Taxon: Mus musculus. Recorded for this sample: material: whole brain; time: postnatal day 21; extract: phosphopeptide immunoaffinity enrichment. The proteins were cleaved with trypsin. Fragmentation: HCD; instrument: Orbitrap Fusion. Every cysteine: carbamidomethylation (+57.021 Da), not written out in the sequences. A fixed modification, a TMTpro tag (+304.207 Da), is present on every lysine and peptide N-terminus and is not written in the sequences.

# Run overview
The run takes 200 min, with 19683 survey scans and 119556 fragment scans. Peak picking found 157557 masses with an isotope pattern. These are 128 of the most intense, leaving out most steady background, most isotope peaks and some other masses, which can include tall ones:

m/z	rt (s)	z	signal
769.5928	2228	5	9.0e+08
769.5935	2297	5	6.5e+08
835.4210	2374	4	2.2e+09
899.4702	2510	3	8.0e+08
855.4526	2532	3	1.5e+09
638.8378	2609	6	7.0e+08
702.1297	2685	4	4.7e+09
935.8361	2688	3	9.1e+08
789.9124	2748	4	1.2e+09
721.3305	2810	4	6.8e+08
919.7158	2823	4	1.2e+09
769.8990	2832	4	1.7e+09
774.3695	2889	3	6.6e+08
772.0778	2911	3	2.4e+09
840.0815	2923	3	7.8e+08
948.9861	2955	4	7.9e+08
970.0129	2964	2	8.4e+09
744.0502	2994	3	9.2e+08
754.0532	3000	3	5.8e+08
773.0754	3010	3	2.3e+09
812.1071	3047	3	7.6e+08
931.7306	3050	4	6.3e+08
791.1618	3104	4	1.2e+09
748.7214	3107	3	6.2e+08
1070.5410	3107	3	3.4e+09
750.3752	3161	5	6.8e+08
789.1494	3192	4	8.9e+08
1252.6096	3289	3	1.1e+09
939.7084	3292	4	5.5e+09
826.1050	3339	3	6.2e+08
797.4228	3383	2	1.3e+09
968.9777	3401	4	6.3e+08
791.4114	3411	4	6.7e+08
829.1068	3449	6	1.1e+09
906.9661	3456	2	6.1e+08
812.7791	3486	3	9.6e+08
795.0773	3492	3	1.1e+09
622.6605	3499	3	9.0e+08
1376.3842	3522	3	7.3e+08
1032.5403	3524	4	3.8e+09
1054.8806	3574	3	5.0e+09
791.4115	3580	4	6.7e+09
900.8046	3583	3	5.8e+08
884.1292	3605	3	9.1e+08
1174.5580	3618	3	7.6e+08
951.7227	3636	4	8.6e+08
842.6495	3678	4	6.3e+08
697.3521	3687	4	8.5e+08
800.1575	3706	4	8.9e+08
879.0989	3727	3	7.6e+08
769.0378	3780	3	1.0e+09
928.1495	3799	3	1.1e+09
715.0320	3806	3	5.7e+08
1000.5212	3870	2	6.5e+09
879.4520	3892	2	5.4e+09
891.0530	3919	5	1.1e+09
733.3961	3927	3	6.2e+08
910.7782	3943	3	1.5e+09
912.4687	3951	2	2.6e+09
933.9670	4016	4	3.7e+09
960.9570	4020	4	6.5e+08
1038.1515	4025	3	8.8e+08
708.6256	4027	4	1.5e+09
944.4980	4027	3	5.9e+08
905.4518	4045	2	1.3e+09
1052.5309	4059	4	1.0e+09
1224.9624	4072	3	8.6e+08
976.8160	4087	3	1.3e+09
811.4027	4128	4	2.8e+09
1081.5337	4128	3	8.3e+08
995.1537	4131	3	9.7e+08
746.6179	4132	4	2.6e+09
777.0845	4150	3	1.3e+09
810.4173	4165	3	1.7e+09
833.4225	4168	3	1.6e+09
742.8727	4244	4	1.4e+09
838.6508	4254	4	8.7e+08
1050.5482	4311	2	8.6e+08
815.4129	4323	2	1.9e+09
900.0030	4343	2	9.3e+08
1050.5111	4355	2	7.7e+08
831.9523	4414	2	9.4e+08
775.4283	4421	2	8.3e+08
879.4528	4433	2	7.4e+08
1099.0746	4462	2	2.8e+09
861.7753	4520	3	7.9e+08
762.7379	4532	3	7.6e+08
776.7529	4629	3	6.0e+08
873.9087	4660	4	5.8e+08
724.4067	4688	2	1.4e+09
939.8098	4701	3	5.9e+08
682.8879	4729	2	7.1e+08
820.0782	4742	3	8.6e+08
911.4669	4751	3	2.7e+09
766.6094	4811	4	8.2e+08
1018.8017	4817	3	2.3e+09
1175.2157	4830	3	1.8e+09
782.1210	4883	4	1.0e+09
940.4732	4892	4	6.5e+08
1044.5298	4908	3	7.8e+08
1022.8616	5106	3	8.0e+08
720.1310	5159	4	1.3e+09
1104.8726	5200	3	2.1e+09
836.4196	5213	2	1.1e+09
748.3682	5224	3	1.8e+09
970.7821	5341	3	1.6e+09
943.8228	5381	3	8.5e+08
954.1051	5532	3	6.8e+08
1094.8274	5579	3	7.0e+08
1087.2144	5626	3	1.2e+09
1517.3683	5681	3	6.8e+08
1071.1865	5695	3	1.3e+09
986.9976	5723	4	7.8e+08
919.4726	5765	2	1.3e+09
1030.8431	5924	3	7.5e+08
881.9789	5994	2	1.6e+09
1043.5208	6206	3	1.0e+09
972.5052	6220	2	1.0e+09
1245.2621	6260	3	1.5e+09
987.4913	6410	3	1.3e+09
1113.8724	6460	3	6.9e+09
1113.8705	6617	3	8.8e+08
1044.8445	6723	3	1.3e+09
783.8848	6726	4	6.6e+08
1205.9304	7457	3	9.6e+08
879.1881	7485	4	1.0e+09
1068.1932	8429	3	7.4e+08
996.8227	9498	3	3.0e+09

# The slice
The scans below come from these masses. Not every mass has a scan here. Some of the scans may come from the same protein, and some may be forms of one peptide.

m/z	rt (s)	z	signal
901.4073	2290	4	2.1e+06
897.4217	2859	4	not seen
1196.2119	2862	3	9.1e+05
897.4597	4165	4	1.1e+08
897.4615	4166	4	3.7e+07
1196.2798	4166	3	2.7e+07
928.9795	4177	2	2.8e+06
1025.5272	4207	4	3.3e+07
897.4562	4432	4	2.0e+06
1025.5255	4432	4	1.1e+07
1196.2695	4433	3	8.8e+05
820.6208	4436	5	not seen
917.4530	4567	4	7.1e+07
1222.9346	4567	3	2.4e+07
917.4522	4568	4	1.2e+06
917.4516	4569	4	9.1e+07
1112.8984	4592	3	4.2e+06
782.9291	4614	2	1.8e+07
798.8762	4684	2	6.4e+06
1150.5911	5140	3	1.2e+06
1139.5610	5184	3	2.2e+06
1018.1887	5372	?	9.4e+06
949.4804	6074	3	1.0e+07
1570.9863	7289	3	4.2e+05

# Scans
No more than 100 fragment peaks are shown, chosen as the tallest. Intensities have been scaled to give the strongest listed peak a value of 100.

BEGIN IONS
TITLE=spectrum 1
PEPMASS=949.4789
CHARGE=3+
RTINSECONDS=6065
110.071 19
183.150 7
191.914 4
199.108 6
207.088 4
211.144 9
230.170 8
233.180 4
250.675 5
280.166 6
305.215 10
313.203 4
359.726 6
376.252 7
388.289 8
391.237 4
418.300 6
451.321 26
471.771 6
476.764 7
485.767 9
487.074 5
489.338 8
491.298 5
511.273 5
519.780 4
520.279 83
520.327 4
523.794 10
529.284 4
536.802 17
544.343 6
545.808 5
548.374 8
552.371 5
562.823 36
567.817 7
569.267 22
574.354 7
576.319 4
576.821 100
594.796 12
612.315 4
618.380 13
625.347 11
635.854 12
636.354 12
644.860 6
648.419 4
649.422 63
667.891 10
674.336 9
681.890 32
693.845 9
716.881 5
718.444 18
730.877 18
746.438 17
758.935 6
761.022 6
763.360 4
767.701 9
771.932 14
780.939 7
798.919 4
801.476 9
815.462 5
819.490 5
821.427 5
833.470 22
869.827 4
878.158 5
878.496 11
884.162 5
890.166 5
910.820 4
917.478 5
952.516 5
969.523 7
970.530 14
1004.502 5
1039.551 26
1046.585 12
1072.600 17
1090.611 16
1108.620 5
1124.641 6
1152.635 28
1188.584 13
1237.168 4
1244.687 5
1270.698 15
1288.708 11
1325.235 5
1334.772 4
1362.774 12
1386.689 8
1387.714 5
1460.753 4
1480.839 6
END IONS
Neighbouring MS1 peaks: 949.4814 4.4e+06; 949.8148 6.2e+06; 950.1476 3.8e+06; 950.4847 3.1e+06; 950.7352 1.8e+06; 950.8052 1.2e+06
Ranking:
#1 ALEQSHS[Phospho]LPLPTPSSTS[Phospho]PTK	almost certain, 98%
Source protein: Guanine nucleotide exchange factor DBS (Mcf2l, Q64096)
Fragment assignments:
110.071,imm H
183.150,LP-CO internal
199.108,PT internal
211.144,LP internal
305.215,tag ion
359.726,y4-H3PO4 2+
376.252,b1
451.321,y1
476.764,b6-H2O 2+
485.767,b6 2+
489.338,b2
520.279,b7-H3PO4 2+
545.808,y8-H3PO4 2+
552.371,y2
569.267,b7 2+
576.821,b8-H3PO4 2+
594.796,y8 2+
618.380,b3
625.347,b9-H3PO4 2+
644.860,y10-H3PO4 2+
649.422,y3
674.336,b9 2+
681.890,b10-H3PO4 2+
693.845,y10 2+
718.444,y4-H3PO4
730.877,b10 2+
746.438,b4
780.939,b12-H3PO4 2+
798.919,y12 2+
815.462,b5-H2O
819.490,y5-H3PO4
833.470,b5
952.516,b6-H2O
970.530,b6
1004.502,y6
1039.551,b7-H3PO4
1090.611,y8-H3PO4
1152.635,b8-H3PO4
1188.584,y8
1288.708,y10-H3PO4
1362.774,b10-H3PO4
1386.689,y10
1460.753,b10

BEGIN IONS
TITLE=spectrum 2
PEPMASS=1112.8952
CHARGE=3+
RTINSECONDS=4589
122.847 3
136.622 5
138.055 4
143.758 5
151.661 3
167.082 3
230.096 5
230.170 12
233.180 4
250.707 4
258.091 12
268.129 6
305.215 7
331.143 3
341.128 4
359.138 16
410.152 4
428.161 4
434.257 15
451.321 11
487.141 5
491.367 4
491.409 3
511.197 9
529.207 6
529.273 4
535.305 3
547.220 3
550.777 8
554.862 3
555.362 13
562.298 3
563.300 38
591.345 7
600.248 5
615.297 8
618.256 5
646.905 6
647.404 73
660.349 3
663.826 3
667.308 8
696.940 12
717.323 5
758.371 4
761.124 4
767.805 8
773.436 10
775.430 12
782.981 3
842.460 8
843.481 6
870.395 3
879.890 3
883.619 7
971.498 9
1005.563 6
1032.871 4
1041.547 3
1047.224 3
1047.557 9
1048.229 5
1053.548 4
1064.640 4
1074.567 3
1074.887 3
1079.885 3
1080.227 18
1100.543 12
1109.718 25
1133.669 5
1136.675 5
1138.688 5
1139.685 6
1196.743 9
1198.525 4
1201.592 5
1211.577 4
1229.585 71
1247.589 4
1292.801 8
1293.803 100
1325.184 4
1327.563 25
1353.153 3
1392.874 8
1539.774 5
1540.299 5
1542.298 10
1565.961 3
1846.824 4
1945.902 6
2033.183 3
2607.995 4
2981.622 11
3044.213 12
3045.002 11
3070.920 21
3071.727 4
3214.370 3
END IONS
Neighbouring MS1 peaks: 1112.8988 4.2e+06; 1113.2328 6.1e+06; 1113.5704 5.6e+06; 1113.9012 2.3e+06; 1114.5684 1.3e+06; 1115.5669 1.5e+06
Ranking:
#1 EEPLS[Phospho]EEEPCTSTAVPSPEKK	almost certain, 99%
Source protein: Nucleolar protein 58 (Nop58, Q6DFW4)
Fragment assignments:
230.096,PC-CO internal
258.091,PC internal
305.215,tag ion
341.128,PCT-H2O internal
359.138,PCT internal
434.257,b1
451.321,y1
535.305,a2
547.220,PCTST internal
555.362,y4 2+
563.300,b2
618.256,PCTSTA internal
647.404,y6 2+
660.349,b3
696.940,y7 2+
773.436,b4
782.981,y9 2+
842.460,b5-H3PO4
883.619,y2
971.498,b6-H3PO4
1005.563,y13 2+
1100.543,b7-H3PO4
1109.718,y4
1196.743,y5
1198.525,b7
1229.585,b8-H3PO4
1293.803,y6
1327.563,b8
1392.874,y7
1846.824,b14-H3PO4
1945.902,b15-H3PO4

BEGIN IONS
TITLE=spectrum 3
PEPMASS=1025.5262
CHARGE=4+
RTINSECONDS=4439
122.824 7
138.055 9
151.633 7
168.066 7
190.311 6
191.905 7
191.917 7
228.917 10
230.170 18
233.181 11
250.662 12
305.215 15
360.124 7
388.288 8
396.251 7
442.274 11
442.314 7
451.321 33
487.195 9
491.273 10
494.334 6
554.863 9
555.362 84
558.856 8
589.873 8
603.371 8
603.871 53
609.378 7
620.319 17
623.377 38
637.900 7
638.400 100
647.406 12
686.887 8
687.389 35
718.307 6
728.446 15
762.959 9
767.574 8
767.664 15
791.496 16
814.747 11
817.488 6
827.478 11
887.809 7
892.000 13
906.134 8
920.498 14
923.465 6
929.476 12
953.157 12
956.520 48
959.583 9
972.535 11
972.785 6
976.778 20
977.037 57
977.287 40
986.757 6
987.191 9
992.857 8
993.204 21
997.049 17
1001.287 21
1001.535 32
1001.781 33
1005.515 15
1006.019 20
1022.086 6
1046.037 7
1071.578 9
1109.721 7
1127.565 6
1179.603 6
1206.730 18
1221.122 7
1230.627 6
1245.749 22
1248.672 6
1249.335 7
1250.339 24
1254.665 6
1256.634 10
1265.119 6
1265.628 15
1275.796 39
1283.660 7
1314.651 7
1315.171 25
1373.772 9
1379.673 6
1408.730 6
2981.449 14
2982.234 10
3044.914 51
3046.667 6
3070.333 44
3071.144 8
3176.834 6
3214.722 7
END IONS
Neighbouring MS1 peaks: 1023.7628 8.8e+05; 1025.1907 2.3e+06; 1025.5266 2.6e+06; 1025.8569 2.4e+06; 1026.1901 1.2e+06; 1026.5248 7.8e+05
Ranking:
#1 HIKEEPLS[Phospho]EEEPCTSTAVPS[Phospho]PEKK	almost certain, 99%
Source protein: Nucleolar protein 58 (Nop58, Q6DFW4)
Fragment assignments:
305.215,tag ion
442.274,b1
442.314,y2 2+
451.321,y1
494.334,b3 2+
555.362,b2
558.856,b4 2+
589.873,y5-H3PO4 2+
623.377,b5 2+
638.400,y6-H3PO4 2+
687.389,y6 2+
728.446,b7 2+
762.959,b8-H3PO4 2+
817.488,y10-H3PO4 2+
827.478,b9-H3PO4 2+
892.000,b10-H3PO4 2+
956.520,b11-H3PO4 2+
1005.515,b11 2+
1006.019,b11 2+ isotope
1109.721,y4
1245.749,b5
1275.796,y6-H3PO4
1373.772,y6

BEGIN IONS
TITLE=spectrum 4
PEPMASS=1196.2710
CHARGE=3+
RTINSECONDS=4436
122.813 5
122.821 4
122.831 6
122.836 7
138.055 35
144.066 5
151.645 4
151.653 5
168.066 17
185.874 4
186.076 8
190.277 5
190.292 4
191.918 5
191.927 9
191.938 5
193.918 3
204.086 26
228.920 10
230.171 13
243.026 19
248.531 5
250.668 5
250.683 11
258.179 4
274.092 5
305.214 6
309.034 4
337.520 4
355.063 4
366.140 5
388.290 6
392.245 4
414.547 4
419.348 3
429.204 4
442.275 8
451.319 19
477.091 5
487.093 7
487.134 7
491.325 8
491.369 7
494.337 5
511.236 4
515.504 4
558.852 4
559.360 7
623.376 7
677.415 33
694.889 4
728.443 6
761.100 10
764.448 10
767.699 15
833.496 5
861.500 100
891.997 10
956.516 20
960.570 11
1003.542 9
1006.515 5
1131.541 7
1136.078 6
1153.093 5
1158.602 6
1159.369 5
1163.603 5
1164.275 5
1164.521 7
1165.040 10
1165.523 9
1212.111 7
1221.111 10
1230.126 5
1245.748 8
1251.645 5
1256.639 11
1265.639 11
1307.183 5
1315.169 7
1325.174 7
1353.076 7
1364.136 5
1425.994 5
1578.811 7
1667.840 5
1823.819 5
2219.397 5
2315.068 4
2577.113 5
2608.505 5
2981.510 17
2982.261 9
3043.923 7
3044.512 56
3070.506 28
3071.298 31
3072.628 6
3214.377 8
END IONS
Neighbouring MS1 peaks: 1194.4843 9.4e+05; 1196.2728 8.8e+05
Compared with scan 3, this peptide measures about 512.28 Da lighter. Shared peaks include that scan's b1, b3 2+, b4 2+, b5, b5 2+, b7 2+ and y1. Moved by the same mass: scan 3's y6 to 861.500 (y5 here).
Ranking:
#1 HIKEEPLS[Phospho]EEEPCTSTAVPSPEK	almost certain, 98%
Source protein: Nucleolar protein 58 (Nop58, Q6DFW4)
Fragment assignments:
305.214,tag ion
442.275,b1
451.319,y1
494.337,b3 2+
558.852,b4 2+
623.376,b5 2+
677.415,y3
728.443,b7 2+
764.448,y4
861.500,y5
891.997,b10-H3PO4 2+
956.516,b11-H3PO4 2+
960.570,y6
1245.748,b5

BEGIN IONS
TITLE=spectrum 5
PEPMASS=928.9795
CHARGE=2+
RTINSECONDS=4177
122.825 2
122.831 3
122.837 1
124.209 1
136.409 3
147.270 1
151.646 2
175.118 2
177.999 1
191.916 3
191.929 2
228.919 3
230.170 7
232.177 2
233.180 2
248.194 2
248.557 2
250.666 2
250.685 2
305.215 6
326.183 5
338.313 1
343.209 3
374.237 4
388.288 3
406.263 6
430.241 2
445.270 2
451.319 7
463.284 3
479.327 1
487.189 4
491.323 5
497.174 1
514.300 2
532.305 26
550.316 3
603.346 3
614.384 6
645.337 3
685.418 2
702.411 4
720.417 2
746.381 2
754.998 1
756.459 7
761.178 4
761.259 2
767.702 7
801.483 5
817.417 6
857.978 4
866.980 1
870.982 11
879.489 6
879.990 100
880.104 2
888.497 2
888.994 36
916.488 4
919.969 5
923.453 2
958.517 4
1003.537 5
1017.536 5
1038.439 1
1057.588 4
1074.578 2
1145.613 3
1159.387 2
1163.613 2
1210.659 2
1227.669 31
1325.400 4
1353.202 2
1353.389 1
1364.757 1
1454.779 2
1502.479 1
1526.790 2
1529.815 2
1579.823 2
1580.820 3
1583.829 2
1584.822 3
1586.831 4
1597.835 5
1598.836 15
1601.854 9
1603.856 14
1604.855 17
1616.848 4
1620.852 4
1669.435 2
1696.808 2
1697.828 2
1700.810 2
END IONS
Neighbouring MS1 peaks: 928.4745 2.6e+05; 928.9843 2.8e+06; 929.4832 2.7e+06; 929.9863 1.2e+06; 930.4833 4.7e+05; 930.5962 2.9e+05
Ranking:
#1 S[Phospho]TQVVSDAAYK	more likely than not, 80%
#2 ST[Phospho]QVVSDAAYK	less likely, 10%
Source protein: LIM zinc-binding domain-containing Nebulette (Nebl, Q9DC07)
Fragment assignments (first sequence):
305.215,tag ion
451.319,y1
603.346,b3-H3PO4
614.384,y2
685.418,y3
702.411,b4-H3PO4
756.459,y4
801.483,b5-H3PO4
958.517,y6
1003.537,b7-H3PO4
1057.588,y7
1074.578,b8-H3PO4
1145.613,b9-H3PO4
Probably co-isolated: TGS[Phospho]PLTVATGASSPAR [z=2] - y1 175.118, y3 343.209, y4 430.241, b2 463.284, y7 645.337, y8 746.381, y9 817.417, y10 916.488, y11 1017.536, y13 1227.669

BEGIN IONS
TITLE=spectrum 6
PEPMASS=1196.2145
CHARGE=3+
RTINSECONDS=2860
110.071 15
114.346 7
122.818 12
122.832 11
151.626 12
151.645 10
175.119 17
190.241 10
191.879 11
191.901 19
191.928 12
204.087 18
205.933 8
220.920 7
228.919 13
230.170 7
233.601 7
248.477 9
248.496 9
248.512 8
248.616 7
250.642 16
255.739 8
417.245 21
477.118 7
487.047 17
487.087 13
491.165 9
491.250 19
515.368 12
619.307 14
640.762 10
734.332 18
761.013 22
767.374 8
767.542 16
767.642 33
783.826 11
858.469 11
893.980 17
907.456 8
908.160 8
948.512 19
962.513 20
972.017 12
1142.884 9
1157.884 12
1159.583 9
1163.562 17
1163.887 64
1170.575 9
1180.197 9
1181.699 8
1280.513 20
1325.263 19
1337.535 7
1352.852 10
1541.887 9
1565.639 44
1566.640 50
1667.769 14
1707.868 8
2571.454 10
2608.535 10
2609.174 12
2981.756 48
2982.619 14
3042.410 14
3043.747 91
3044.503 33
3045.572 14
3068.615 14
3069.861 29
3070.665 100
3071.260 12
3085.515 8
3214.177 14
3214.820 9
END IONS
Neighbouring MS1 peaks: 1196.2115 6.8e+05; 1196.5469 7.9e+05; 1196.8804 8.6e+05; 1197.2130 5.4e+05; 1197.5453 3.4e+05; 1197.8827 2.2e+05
Ranking:
#1 MKS[Phospho]SSSVTTSEAHPSTPCSSDDSDLER	less likely, 25%
#2 MKSS[Phospho]SSVTTSEAHPSTPCSSDDSDLER	less likely, 20%
#3 MKSSS[Phospho]SVTTSEAHPSTPCSSDDSDLER	less likely, 20%
#4 MKSSSS[Phospho]VTTSEAHPSTPCSSDDSDLER	less likely, 15%
Source protein: Vasodilator-stimulated phosphoprotein (Vasp, P70460), if the peptide is right
Fragment assignments (first sequence):
110.071,imm H
175.119,y1
417.245,y3
619.307,y5
640.762,y11 2+
734.332,y6
858.469,b11-H3PO4 2+
893.980,b12-H3PO4 2+
907.456,b11 2+
962.513,b13-H3PO4 2+
1163.562,precursor-H3PO4 3+
1280.513,y11
1565.639,y14
1566.640,y14 isotope

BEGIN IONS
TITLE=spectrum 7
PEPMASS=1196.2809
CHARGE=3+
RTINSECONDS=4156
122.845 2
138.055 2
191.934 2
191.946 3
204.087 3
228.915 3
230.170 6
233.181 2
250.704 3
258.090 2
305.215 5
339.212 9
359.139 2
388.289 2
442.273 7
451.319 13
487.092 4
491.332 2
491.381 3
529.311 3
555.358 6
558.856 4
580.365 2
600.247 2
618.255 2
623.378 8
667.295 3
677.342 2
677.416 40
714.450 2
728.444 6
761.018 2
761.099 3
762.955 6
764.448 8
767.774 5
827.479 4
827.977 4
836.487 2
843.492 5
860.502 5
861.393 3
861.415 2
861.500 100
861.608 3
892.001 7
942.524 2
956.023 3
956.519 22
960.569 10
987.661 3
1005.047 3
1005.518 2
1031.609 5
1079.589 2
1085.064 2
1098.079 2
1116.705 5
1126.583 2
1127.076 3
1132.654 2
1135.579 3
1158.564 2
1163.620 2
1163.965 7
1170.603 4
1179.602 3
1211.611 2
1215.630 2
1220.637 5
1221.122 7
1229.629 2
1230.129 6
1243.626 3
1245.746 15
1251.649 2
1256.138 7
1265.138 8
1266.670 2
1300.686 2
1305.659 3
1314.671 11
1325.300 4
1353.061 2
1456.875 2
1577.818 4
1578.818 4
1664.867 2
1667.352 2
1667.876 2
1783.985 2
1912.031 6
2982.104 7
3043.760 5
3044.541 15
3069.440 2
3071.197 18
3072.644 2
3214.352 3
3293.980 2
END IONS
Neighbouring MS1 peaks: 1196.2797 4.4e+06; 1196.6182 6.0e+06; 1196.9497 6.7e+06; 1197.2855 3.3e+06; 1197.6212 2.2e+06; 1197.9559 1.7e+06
Same precursor as scan 4, but 5 min earlier. Shared peaks include scan 4's b5, b5 2+, b7 2+, y1, y3, y4, y5 and y6.
Ranking:
#1 HIKEEPLS[Phospho]EEEPCTSTAVPSPEK	almost certain, 99%
Source protein: Nucleolar protein 58 (Nop58, Q6DFW4)
Fragment assignments:
258.090,PC internal
305.215,tag ion
339.212,y3 2+
359.139,PCT internal
442.273,b1
451.319,y1
555.358,b2
558.856,b4 2+
580.365,y2
618.255,PCTSTA internal
623.378,b5 2+
677.416,y3
728.444,b7 2+
762.955,b8-H3PO4 2+
764.448,y4
827.479,b9-H3PO4 2+
827.977,b9-H3PO4 2+ isotope
843.492,y5-H2O
861.500,y5
892.001,b10-H3PO4 2+
956.519,b11-H3PO4 2+
960.569,y6
987.661,b3
1005.047,b12-H3PO4 2+
1005.518,b11 2+
1031.609,y7
1085.064,b13-H3PO4 2+
1116.705,b4
1132.654,y8
1135.579,b14-H3PO4 2+
1163.620,precursor-H3PO4 3+
1163.965,precursor-H3PO4 3+ isotope
1229.629,b16-H3PO4 2+
1245.746,b5
1265.138,b17-H3PO4 2+
1314.671,b18-H3PO4 2+
1577.818,y12
1578.818,y12 isotope
1912.031,b11-H3PO4

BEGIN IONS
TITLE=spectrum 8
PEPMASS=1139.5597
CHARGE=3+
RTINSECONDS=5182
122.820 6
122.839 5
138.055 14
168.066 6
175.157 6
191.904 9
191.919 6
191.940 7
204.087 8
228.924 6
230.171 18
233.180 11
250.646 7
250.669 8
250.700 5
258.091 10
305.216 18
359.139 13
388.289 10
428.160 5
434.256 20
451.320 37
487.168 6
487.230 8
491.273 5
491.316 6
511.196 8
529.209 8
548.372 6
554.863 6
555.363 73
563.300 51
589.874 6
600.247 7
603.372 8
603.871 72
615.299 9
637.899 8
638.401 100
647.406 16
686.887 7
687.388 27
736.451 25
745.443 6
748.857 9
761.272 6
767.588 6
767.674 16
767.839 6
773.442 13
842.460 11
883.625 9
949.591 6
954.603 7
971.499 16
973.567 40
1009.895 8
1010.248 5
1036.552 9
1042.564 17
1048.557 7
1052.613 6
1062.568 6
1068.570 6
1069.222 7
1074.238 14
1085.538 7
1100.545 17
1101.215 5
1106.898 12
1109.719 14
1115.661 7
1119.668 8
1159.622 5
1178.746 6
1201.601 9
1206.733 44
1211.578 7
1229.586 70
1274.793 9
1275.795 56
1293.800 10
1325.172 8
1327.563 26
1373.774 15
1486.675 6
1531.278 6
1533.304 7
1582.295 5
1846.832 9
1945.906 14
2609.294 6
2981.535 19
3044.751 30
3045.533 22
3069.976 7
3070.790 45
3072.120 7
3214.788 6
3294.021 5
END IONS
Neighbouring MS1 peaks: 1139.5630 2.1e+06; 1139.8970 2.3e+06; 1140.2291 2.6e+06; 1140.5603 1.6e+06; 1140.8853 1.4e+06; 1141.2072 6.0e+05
Compared with scan 2, the neutral mass is about 79.99 Da heavier. Recurring here: that scan's b1, b2, b4, b8, y1, y2, y4 and y4 2+. Moved by the same mass, divided by the ion's charge: scan 2's y6 to 1373.774, y6 2+ to 687.388.
Ranking:
#1 EEPLS[Phospho]EEEPCTSTAVPS[Phospho]PEKK	almost certain, 99%
Source protein: Nucleolar protein 58 (Nop58, Q6DFW4)
Fragment assignments:
258.091,PC internal
305.216,tag ion
359.139,PCT internal
434.256,b1
451.320,y1
555.363,y4 2+
563.300,b2
589.874,y5-H3PO4 2+
638.401,y6-H3PO4 2+
687.388,y6 2+
745.443,a4
773.442,b4
842.460,b5-H3PO4
883.625,y2
971.499,b6-H3PO4
1100.545,b7-H3PO4
1106.898,precursor-H3PO4 3+
1109.719,y4
1178.746,y5-H3PO4
1229.586,b8-H3PO4
1275.795,y6-H3PO4
1327.563,b8
1373.774,y6
1486.675,b10-H3PO4
1846.832,b14-H3PO4
1945.906,b15-H3PO4

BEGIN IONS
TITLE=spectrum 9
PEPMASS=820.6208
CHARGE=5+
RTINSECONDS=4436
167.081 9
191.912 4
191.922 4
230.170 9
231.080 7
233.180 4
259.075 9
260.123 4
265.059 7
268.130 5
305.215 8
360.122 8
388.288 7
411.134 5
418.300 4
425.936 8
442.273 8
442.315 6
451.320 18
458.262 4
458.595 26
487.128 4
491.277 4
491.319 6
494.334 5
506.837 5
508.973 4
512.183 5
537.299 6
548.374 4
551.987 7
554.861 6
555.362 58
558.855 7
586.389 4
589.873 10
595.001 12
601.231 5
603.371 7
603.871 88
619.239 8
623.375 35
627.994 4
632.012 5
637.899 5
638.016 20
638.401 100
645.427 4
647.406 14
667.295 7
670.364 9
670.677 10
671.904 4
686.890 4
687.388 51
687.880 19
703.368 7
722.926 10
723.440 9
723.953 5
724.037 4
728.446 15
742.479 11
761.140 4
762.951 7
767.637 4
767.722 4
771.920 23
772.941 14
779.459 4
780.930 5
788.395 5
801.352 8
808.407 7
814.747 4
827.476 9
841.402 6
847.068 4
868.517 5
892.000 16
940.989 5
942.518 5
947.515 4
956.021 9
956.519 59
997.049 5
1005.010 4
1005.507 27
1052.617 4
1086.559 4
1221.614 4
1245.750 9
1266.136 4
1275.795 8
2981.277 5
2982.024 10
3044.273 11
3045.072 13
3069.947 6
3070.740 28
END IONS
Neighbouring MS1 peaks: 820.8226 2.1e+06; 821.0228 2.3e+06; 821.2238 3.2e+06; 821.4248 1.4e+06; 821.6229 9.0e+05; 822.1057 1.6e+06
Same neutral mass as scan 3, in a different charge state and at about the same time. The peaks in common include that scan's b4 2+, b5, b5 2+, b7 2+, b11 2+, y1, y2 2+ and y6 2+.
Ranking:
#1 HIKEEPLS[Phospho]EEEPCTSTAVPS[Phospho]PEKK	almost certain, 98%
Source protein: Nucleolar protein 58 (Nop58, Q6DFW4)
Fragment assignments:
260.123,STA internal
265.059,PS[Phospho] internal
305.215,tag ion
442.273,b1
442.315,y2 2+
451.320,y1
458.595,y6 3+
494.334,b3 2+
506.837,y3 2+
555.362,b2
558.855,b4 2+
589.873,y5-H3PO4 2+
623.375,b5 2+
638.401,y6-H3PO4 2+
670.677,b11 3+
671.904,b6 2+
687.388,y6 2+
728.446,b7 2+
762.951,b8-H3PO4 2+
827.476,b9-H3PO4 2+
892.000,b10-H3PO4 2+
940.989,b10 2+
956.519,b11-H3PO4 2+
1005.507,b11 2+
1245.750,b5
1275.795,y6-H3PO4

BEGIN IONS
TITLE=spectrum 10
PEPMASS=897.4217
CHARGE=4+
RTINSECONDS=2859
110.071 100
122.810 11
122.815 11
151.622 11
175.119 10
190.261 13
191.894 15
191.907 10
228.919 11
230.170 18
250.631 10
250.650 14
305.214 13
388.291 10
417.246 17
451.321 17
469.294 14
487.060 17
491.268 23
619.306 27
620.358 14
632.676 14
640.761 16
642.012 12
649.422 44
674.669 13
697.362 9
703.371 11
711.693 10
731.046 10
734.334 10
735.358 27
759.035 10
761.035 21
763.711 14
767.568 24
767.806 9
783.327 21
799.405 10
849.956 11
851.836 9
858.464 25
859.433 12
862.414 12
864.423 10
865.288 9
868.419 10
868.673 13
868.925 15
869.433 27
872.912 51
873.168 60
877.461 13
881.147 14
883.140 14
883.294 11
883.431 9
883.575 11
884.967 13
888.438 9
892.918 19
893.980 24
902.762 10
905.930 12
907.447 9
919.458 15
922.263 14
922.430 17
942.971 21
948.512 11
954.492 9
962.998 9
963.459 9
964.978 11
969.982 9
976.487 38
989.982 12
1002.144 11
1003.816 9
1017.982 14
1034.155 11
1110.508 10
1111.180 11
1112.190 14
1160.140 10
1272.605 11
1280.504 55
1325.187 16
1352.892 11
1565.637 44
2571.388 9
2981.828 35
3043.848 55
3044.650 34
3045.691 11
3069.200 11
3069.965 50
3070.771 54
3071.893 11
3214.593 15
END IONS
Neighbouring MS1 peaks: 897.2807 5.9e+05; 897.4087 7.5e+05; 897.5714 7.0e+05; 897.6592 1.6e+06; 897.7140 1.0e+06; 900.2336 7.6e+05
Ranking:
#1 MKS[Phospho]SSSVTTSEAHPSTPCSSDDSDLER	more likely than not, 70%
#2 MKSS[Phospho]SSVTTSEAHPSTPCSSDDSDLER	less likely, 5%
#3 MKSSS[Phospho]SVTTSEAHPSTPCSSDDSDLER	less likely, 5%
Source protein: Vasodilator-stimulated phosphoprotein (Vasp, P70460), if the peptide is right
Fragment assignments (first sequence):
110.071,imm H
175.119,y1
305.214,tag ion
417.246,y3
469.294,b3-H3PO4 2+
619.306,y5
640.761,y11 2+
674.669,b13 3+
734.334,y6
783.327,y14 2+
799.405,b9 2+
858.464,b11-H3PO4 2+
872.912,precursor-H3PO4 4+
873.168,precursor-H3PO4 4+ isotope
892.918,precursor-H2O 4+
893.980,b12-H3PO4 2+
907.447,b11 2+
942.971,b12 2+
1280.504,y11
1565.637,y14

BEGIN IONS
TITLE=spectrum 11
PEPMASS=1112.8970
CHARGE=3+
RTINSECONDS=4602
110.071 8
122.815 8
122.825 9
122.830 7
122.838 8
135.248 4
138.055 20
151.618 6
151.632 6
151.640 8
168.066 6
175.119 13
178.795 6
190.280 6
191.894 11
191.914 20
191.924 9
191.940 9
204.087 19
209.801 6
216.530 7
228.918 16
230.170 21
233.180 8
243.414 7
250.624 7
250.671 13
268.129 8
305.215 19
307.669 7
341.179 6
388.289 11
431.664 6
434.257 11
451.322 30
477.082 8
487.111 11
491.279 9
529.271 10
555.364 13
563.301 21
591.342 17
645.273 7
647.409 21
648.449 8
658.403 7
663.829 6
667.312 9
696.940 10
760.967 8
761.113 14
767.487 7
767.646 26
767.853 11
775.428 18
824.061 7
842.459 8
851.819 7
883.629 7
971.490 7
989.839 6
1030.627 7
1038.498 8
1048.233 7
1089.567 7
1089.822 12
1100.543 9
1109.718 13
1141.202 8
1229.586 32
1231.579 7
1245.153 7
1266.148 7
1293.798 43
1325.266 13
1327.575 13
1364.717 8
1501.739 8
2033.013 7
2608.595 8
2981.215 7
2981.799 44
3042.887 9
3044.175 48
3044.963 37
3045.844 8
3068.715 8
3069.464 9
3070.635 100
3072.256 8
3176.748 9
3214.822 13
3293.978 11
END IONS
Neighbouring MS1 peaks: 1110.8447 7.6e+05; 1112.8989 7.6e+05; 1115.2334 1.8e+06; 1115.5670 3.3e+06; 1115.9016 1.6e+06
Same precursor as scan 2 and at about the same time. Recurring here: scan 2's b8, y1, y2, y4, y4 2+, y6, y6 2+ and y7 2+.
Ranking:
#1 EEPLS[Phospho]EEEPCTSTAVPSPEKK	almost certain, 99%
Source protein: Nucleolar protein 58 (Nop58, Q6DFW4)
Fragment assignments:
305.215,tag ion
434.257,b1
451.322,y1
555.364,y4 2+
563.301,b2
647.409,y6 2+
696.940,y7 2+
842.459,b5-H3PO4
883.629,y2
1100.543,b7-H3PO4
1109.718,y4
1229.586,b8-H3PO4
1293.798,y6
1327.575,b8

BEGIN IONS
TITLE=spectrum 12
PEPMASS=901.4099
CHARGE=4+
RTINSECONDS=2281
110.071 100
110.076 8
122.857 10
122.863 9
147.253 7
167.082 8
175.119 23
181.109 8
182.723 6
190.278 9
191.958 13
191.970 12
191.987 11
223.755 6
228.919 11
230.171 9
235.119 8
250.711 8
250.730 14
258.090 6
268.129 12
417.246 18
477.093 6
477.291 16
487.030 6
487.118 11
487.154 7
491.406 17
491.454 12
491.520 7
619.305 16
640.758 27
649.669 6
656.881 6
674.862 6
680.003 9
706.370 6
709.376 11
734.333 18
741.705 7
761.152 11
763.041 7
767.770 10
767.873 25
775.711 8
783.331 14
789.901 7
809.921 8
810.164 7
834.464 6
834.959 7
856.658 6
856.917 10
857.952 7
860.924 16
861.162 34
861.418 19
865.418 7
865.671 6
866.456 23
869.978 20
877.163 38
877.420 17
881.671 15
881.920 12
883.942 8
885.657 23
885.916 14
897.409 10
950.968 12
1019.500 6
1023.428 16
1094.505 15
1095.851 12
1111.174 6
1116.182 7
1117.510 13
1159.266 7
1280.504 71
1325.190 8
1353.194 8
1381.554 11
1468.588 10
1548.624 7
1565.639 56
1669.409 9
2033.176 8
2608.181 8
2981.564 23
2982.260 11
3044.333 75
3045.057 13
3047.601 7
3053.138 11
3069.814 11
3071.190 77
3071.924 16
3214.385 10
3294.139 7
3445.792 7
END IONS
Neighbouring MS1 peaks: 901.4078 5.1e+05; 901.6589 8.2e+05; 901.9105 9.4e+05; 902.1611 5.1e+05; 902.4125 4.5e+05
Ranking:
#1 M[Oxidation]KS[Phospho]SSSVTTSEAHPSTPCSSDDSDLER	more likely than not, 80%
#2 M[Oxidation]KSSS[Phospho]SVTTSEAHPSTPCSSDDSDLER	less likely, 5%
#3 M[Oxidation]KSS[Phospho]SSVTTSEAHPSTPCSSDDSDLER	less likely, 5%
Source protein: Vasodilator-stimulated phosphoprotein (Vasp, P70460)
Fragment assignments (first sequence):
110.071,imm H
175.119,y1
417.246,y3
477.291,b3-H3PO4 2+
619.305,y5
640.758,y11 2+
680.003,b13 3+
706.370,b7 2+
734.333,y6
783.331,y14 2+
866.456,b11-H3PO4 2+
950.968,b12 2+
1019.500,b13 2+
1023.428,y9
1280.504,y11
1381.554,y12
1468.588,y13
1548.624,y14-NH3
1565.639,y14

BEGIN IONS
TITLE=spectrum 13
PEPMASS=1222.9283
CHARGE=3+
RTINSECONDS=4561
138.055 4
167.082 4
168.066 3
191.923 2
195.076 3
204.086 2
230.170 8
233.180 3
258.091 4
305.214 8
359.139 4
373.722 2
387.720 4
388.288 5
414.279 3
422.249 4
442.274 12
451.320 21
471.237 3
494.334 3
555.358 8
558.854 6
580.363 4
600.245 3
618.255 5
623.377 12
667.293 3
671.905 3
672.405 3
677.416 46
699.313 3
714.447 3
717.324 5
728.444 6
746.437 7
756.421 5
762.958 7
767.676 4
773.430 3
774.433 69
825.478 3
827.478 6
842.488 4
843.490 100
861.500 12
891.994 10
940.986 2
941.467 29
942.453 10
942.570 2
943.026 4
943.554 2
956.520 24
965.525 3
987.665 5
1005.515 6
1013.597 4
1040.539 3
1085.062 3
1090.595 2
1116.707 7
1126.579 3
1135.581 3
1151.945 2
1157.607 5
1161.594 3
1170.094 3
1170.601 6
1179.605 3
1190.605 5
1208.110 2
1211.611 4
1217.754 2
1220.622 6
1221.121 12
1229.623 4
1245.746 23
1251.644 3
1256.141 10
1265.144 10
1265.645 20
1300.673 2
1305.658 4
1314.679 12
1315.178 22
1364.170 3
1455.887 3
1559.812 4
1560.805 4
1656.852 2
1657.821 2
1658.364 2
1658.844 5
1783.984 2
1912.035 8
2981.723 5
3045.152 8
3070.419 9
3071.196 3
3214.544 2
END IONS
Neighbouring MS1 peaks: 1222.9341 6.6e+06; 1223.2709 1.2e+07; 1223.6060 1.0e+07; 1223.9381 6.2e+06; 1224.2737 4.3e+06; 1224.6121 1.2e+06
Relative to scan 7, the neutral mass is about 79.94 Da heavier. The peaks in common include that scan's b4 2+, b5, b5 2+, b7 2+, b11 2+, y1, y2 and y3.
Ranking:
#1 HIKEEPLS[Phospho]EEEPCTSTAVPS[Phospho]PEK	almost certain, 99%
Source protein: Nucleolar protein 58 (Nop58, Q6DFW4)
Fragment assignments:
258.091,PC internal
305.214,tag ion
359.139,PCT internal
373.722,y4-H3PO4 2+
414.279,a1
422.249,y5-H3PO4 2+
442.274,b1
451.320,y1
471.237,y5 2+
494.334,b3 2+
555.358,b2
558.854,b4 2+
580.363,y2
618.255,PCTSTA internal
623.377,b5 2+
671.905,b6 2+
672.405,b6 2+ isotope
677.416,y3
728.444,b7 2+
746.437,y4-H3PO4
762.958,b8-H3PO4 2+
827.478,b9-H3PO4 2+
843.490,y5-H3PO4
891.994,b10-H3PO4 2+
940.986,b10 2+
941.467,y5
956.520,b11-H3PO4 2+
987.665,b3
1005.515,b11 2+
1013.597,y7-H3PO4
1040.539,y6
1085.062,b13-H3PO4 2+
1116.707,b4
1135.581,b14-H3PO4 2+
1217.754,a5
1229.623,b16-H3PO4 2+
1245.746,b5
1265.144,b17-H3PO4 2+
1265.645,b17-H3PO4 2+ isotope
1314.679,b18-H3PO4 2+
1315.178,b18-H3PO4 2+ isotope
1455.887,b7
1559.812,y12-H3PO4
1560.805,y12-H3PO4 isotope
1912.035,b11-H3PO4
3070.419,b21-NH3

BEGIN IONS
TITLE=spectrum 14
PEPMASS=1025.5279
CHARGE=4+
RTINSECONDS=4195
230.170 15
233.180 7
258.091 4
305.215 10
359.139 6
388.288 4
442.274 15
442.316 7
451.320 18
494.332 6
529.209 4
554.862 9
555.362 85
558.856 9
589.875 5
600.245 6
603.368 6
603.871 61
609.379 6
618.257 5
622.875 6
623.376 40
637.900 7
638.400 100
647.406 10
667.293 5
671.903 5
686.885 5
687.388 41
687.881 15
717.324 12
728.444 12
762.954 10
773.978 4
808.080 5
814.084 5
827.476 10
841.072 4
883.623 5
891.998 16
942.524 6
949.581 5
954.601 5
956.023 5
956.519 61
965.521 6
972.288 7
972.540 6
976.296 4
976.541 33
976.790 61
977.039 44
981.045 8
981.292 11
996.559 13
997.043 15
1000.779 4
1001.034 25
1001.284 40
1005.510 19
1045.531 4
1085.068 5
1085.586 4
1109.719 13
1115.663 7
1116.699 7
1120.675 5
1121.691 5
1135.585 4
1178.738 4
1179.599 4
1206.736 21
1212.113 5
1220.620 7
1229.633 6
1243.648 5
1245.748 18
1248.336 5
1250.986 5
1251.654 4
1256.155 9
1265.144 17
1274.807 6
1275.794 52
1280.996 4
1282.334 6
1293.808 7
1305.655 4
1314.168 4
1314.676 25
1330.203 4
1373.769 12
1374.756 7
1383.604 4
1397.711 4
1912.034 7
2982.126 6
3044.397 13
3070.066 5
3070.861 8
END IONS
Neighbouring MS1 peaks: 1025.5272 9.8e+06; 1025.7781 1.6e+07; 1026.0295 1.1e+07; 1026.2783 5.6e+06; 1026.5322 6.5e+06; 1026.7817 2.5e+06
The same precursor as scan 3, but 4 min earlier. Shared peaks include scan 3's b5 2+, b7 2+, b11 2+, y1, y2 2+, y4, y6 and y6 2+.
Ranking:
#1 HIKEEPLS[Phospho]EEEPCTSTAVPS[Phospho]PEKK	almost certain, 99%
Source protein: Nucleolar protein 58 (Nop58, Q6DFW4)
Fragment assignments:
258.091,PC internal
305.215,tag ion
359.139,PCT internal
442.274,b1
442.316,y2 2+
451.320,y1
494.332,b3 2+
555.362,b2
558.856,b4 2+
589.875,y5-H3PO4 2+
618.257,PCTSTA internal
623.376,b5 2+
638.400,y6-H3PO4 2+
671.903,b6 2+
687.388,y6 2+
728.444,b7 2+
762.954,b8-H3PO4 2+
773.978,y9-H3PO4 2+
827.476,b9-H3PO4 2+
883.623,y2
891.998,b10-H3PO4 2+
956.519,b11-H3PO4 2+
996.559,y13-H3PO4 2+
1001.034,precursor-H3PO4 4+
1001.284,precursor-H3PO4 4+ isotope
1005.510,b11 2+
1085.068,b13-H3PO4 2+
1109.719,y4
1116.699,b4
1135.585,b14-H3PO4 2+
1178.738,y5-H3PO4
1229.633,b16-H3PO4 2+
1245.748,b5
1265.144,b17-H3PO4 2+
1275.794,y6-H3PO4
1314.676,b18-H3PO4 2+
1373.769,y6
1912.034,b11-H3PO4

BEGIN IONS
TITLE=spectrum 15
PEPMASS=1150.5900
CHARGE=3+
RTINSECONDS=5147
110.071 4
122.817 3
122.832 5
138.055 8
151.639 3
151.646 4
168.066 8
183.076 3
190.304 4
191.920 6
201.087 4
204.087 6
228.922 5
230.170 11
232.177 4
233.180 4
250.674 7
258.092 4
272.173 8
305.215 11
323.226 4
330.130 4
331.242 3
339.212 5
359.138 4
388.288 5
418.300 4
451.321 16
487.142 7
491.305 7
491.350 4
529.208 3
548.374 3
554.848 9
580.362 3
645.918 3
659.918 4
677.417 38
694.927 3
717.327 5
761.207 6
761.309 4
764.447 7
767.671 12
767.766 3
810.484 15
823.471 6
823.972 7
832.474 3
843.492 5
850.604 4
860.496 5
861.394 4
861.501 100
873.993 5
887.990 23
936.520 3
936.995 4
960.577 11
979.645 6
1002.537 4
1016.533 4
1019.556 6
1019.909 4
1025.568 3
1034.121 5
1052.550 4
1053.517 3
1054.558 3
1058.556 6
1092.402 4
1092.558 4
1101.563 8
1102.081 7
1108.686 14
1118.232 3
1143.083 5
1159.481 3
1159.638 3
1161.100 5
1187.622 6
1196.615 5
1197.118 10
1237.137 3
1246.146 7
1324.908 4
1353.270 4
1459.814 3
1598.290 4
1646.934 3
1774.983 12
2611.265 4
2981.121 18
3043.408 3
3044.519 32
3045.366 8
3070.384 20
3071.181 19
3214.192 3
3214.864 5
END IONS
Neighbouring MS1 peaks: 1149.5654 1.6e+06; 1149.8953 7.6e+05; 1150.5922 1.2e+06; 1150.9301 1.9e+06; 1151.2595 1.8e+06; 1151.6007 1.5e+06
Against scan 4, the neutral mass is about 137.04 Da lighter. Shared peaks include scan 4's y1, y3, y4, y5 and y6. Shifted by that mass, divided by the ion's charge: scan 4's b5 to 1108.686 (b4 here), b5 2+ to 554.848 (b4 2+ here), b7 2+ to 659.918 (b6 2+ here).
Ranking:
#1 IKEEPLS[Phospho]EEEPCTSTAVPSPEK	almost certain, 99%
Source protein: Nucleolar protein 58 (Nop58, Q6DFW4)
Fragment assignments:
305.215,tag ion
339.212,y3 2+
359.138,PCT internal
418.300,b1
451.321,y1
554.848,b4 2+
580.362,y2
659.918,b6 2+
677.417,y3
764.447,y4
823.471,b9-H3PO4 2+
823.972,b9-H3PO4 2+ isotope
843.492,y5-H2O
850.604,b2
861.501,y5
887.990,b10-H3PO4 2+
936.520,b11-H3PO4 2+
960.577,y6
979.645,b3
1016.533,b12-H3PO4 2+
1108.686,b4
1161.100,b15-H3PO4 2+
1196.615,b16-H3PO4 2+
1197.118,b16-H3PO4 2+ isotope
1246.146,b17-H3PO4 2+
1774.983,b10-H3PO4

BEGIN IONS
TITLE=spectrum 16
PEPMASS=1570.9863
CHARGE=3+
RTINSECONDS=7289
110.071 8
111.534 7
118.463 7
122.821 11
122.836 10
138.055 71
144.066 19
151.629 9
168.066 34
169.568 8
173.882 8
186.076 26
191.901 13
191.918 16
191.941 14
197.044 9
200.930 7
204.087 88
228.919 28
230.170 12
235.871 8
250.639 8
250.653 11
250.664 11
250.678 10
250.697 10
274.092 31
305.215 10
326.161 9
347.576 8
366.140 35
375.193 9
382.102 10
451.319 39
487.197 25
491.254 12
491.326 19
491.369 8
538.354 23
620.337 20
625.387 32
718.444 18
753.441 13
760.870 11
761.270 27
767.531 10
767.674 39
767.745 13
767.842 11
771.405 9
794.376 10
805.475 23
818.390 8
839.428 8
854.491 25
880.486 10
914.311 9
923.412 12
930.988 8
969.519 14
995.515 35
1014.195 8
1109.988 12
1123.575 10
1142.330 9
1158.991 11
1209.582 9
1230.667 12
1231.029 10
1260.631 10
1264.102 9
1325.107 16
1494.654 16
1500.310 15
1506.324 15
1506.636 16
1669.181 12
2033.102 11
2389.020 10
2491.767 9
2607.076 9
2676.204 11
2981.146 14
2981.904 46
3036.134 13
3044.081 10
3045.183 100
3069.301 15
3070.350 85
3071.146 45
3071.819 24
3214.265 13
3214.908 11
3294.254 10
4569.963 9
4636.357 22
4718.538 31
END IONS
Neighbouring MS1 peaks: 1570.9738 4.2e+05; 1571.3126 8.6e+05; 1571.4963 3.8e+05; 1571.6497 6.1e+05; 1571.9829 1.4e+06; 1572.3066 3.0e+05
Ranking:
#1 WELFDQHEES[Phospho]EEEENQNQEEES[Phospho]EDEEDTQSSK	highly likely, 90%
Source protein: U2 snRNP-associated SURP motif-containing protein (U2surp, Q6NV83)
Fragment assignments:
110.071,imm H
305.215,tag ion
451.319,y1
538.354,y2
620.337,b2
625.387,y3
753.441,y4
794.376,b10-H3PO4 2+
854.491,y5
880.486,b4
923.412,b12-H3PO4 2+
969.519,y6
995.515,b5
1123.575,b6
1209.582,y8-H2O
1260.631,b7

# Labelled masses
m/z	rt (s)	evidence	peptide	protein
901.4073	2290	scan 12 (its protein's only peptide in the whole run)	M[Oxidation]KS[Phospho]SSSVTTSEAHPSTPCSSDDSDLER (site uncertain)	Vasp (rests on one peptide)
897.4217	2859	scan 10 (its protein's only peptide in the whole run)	MKS[Phospho]SSSVTTSEAHPSTPCSSDDSDLER (uncertain)	Vasp, if the peptide is right (rests on one peptide)
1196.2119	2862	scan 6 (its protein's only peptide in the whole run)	MKS[Phospho]SSSVTTSEAHPSTPCSSDDSDLER (only a guess)	Vasp, if the peptide is right (rests on one peptide)
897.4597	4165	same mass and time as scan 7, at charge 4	HIKEEPLS[Phospho]EEEPCTSTAVPSPEK	Nop58
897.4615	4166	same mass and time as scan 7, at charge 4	HIKEEPLS[Phospho]EEEPCTSTAVPSPEK	Nop58
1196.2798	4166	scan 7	HIKEEPLS[Phospho]EEEPCTSTAVPSPEK	Nop58
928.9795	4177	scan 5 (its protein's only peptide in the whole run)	S[Phospho]TQVVSDAAYK (site uncertain)	Nebl (rests on one peptide)
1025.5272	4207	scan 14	HIKEEPLS[Phospho]EEEPCTSTAVPS[Phospho]PEKK	Nop58
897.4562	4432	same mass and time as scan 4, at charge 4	HIKEEPLS[Phospho]EEEPCTSTAVPSPEK	Nop58
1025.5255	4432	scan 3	HIKEEPLS[Phospho]EEEPCTSTAVPS[Phospho]PEKK	Nop58
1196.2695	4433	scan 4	HIKEEPLS[Phospho]EEEPCTSTAVPSPEK	Nop58
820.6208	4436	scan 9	HIKEEPLS[Phospho]EEEPCTSTAVPS[Phospho]PEKK	Nop58
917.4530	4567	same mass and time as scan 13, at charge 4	HIKEEPLS[Phospho]EEEPCTSTAVPS[Phospho]PEK	Nop58
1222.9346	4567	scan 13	HIKEEPLS[Phospho]EEEPCTSTAVPS[Phospho]PEK	Nop58
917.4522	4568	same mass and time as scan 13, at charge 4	HIKEEPLS[Phospho]EEEPCTSTAVPS[Phospho]PEK	Nop58
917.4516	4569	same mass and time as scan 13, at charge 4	HIKEEPLS[Phospho]EEEPCTSTAVPS[Phospho]PEK	Nop58
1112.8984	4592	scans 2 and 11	EEPLS[Phospho]EEEPCTSTAVPSPEKK	Nop58
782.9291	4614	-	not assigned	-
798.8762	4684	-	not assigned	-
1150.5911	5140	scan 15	IKEEPLS[Phospho]EEEPCTSTAVPSPEK	Nop58
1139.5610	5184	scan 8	EEPLS[Phospho]EEEPCTSTAVPS[Phospho]PEKK	Nop58
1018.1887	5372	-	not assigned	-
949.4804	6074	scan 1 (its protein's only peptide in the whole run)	ALEQSHS[Phospho]LPLPTPSSTS[Phospho]PTK	Mcf2l (rests on one peptide)
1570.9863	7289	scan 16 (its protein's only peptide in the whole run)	WELFDQHEES[Phospho]EEEENQNQEEES[Phospho]EDEEDTQSSK	U2surp (rests on one peptide)

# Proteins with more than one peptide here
- Scans 2, 3, 4, 7, 8, 9, 11, 13, 14 and 15: 4 peptides of Nucleolar protein 58 (Nop58, Q6DFW4). These scans cover residues 502-525 of its 536 residues.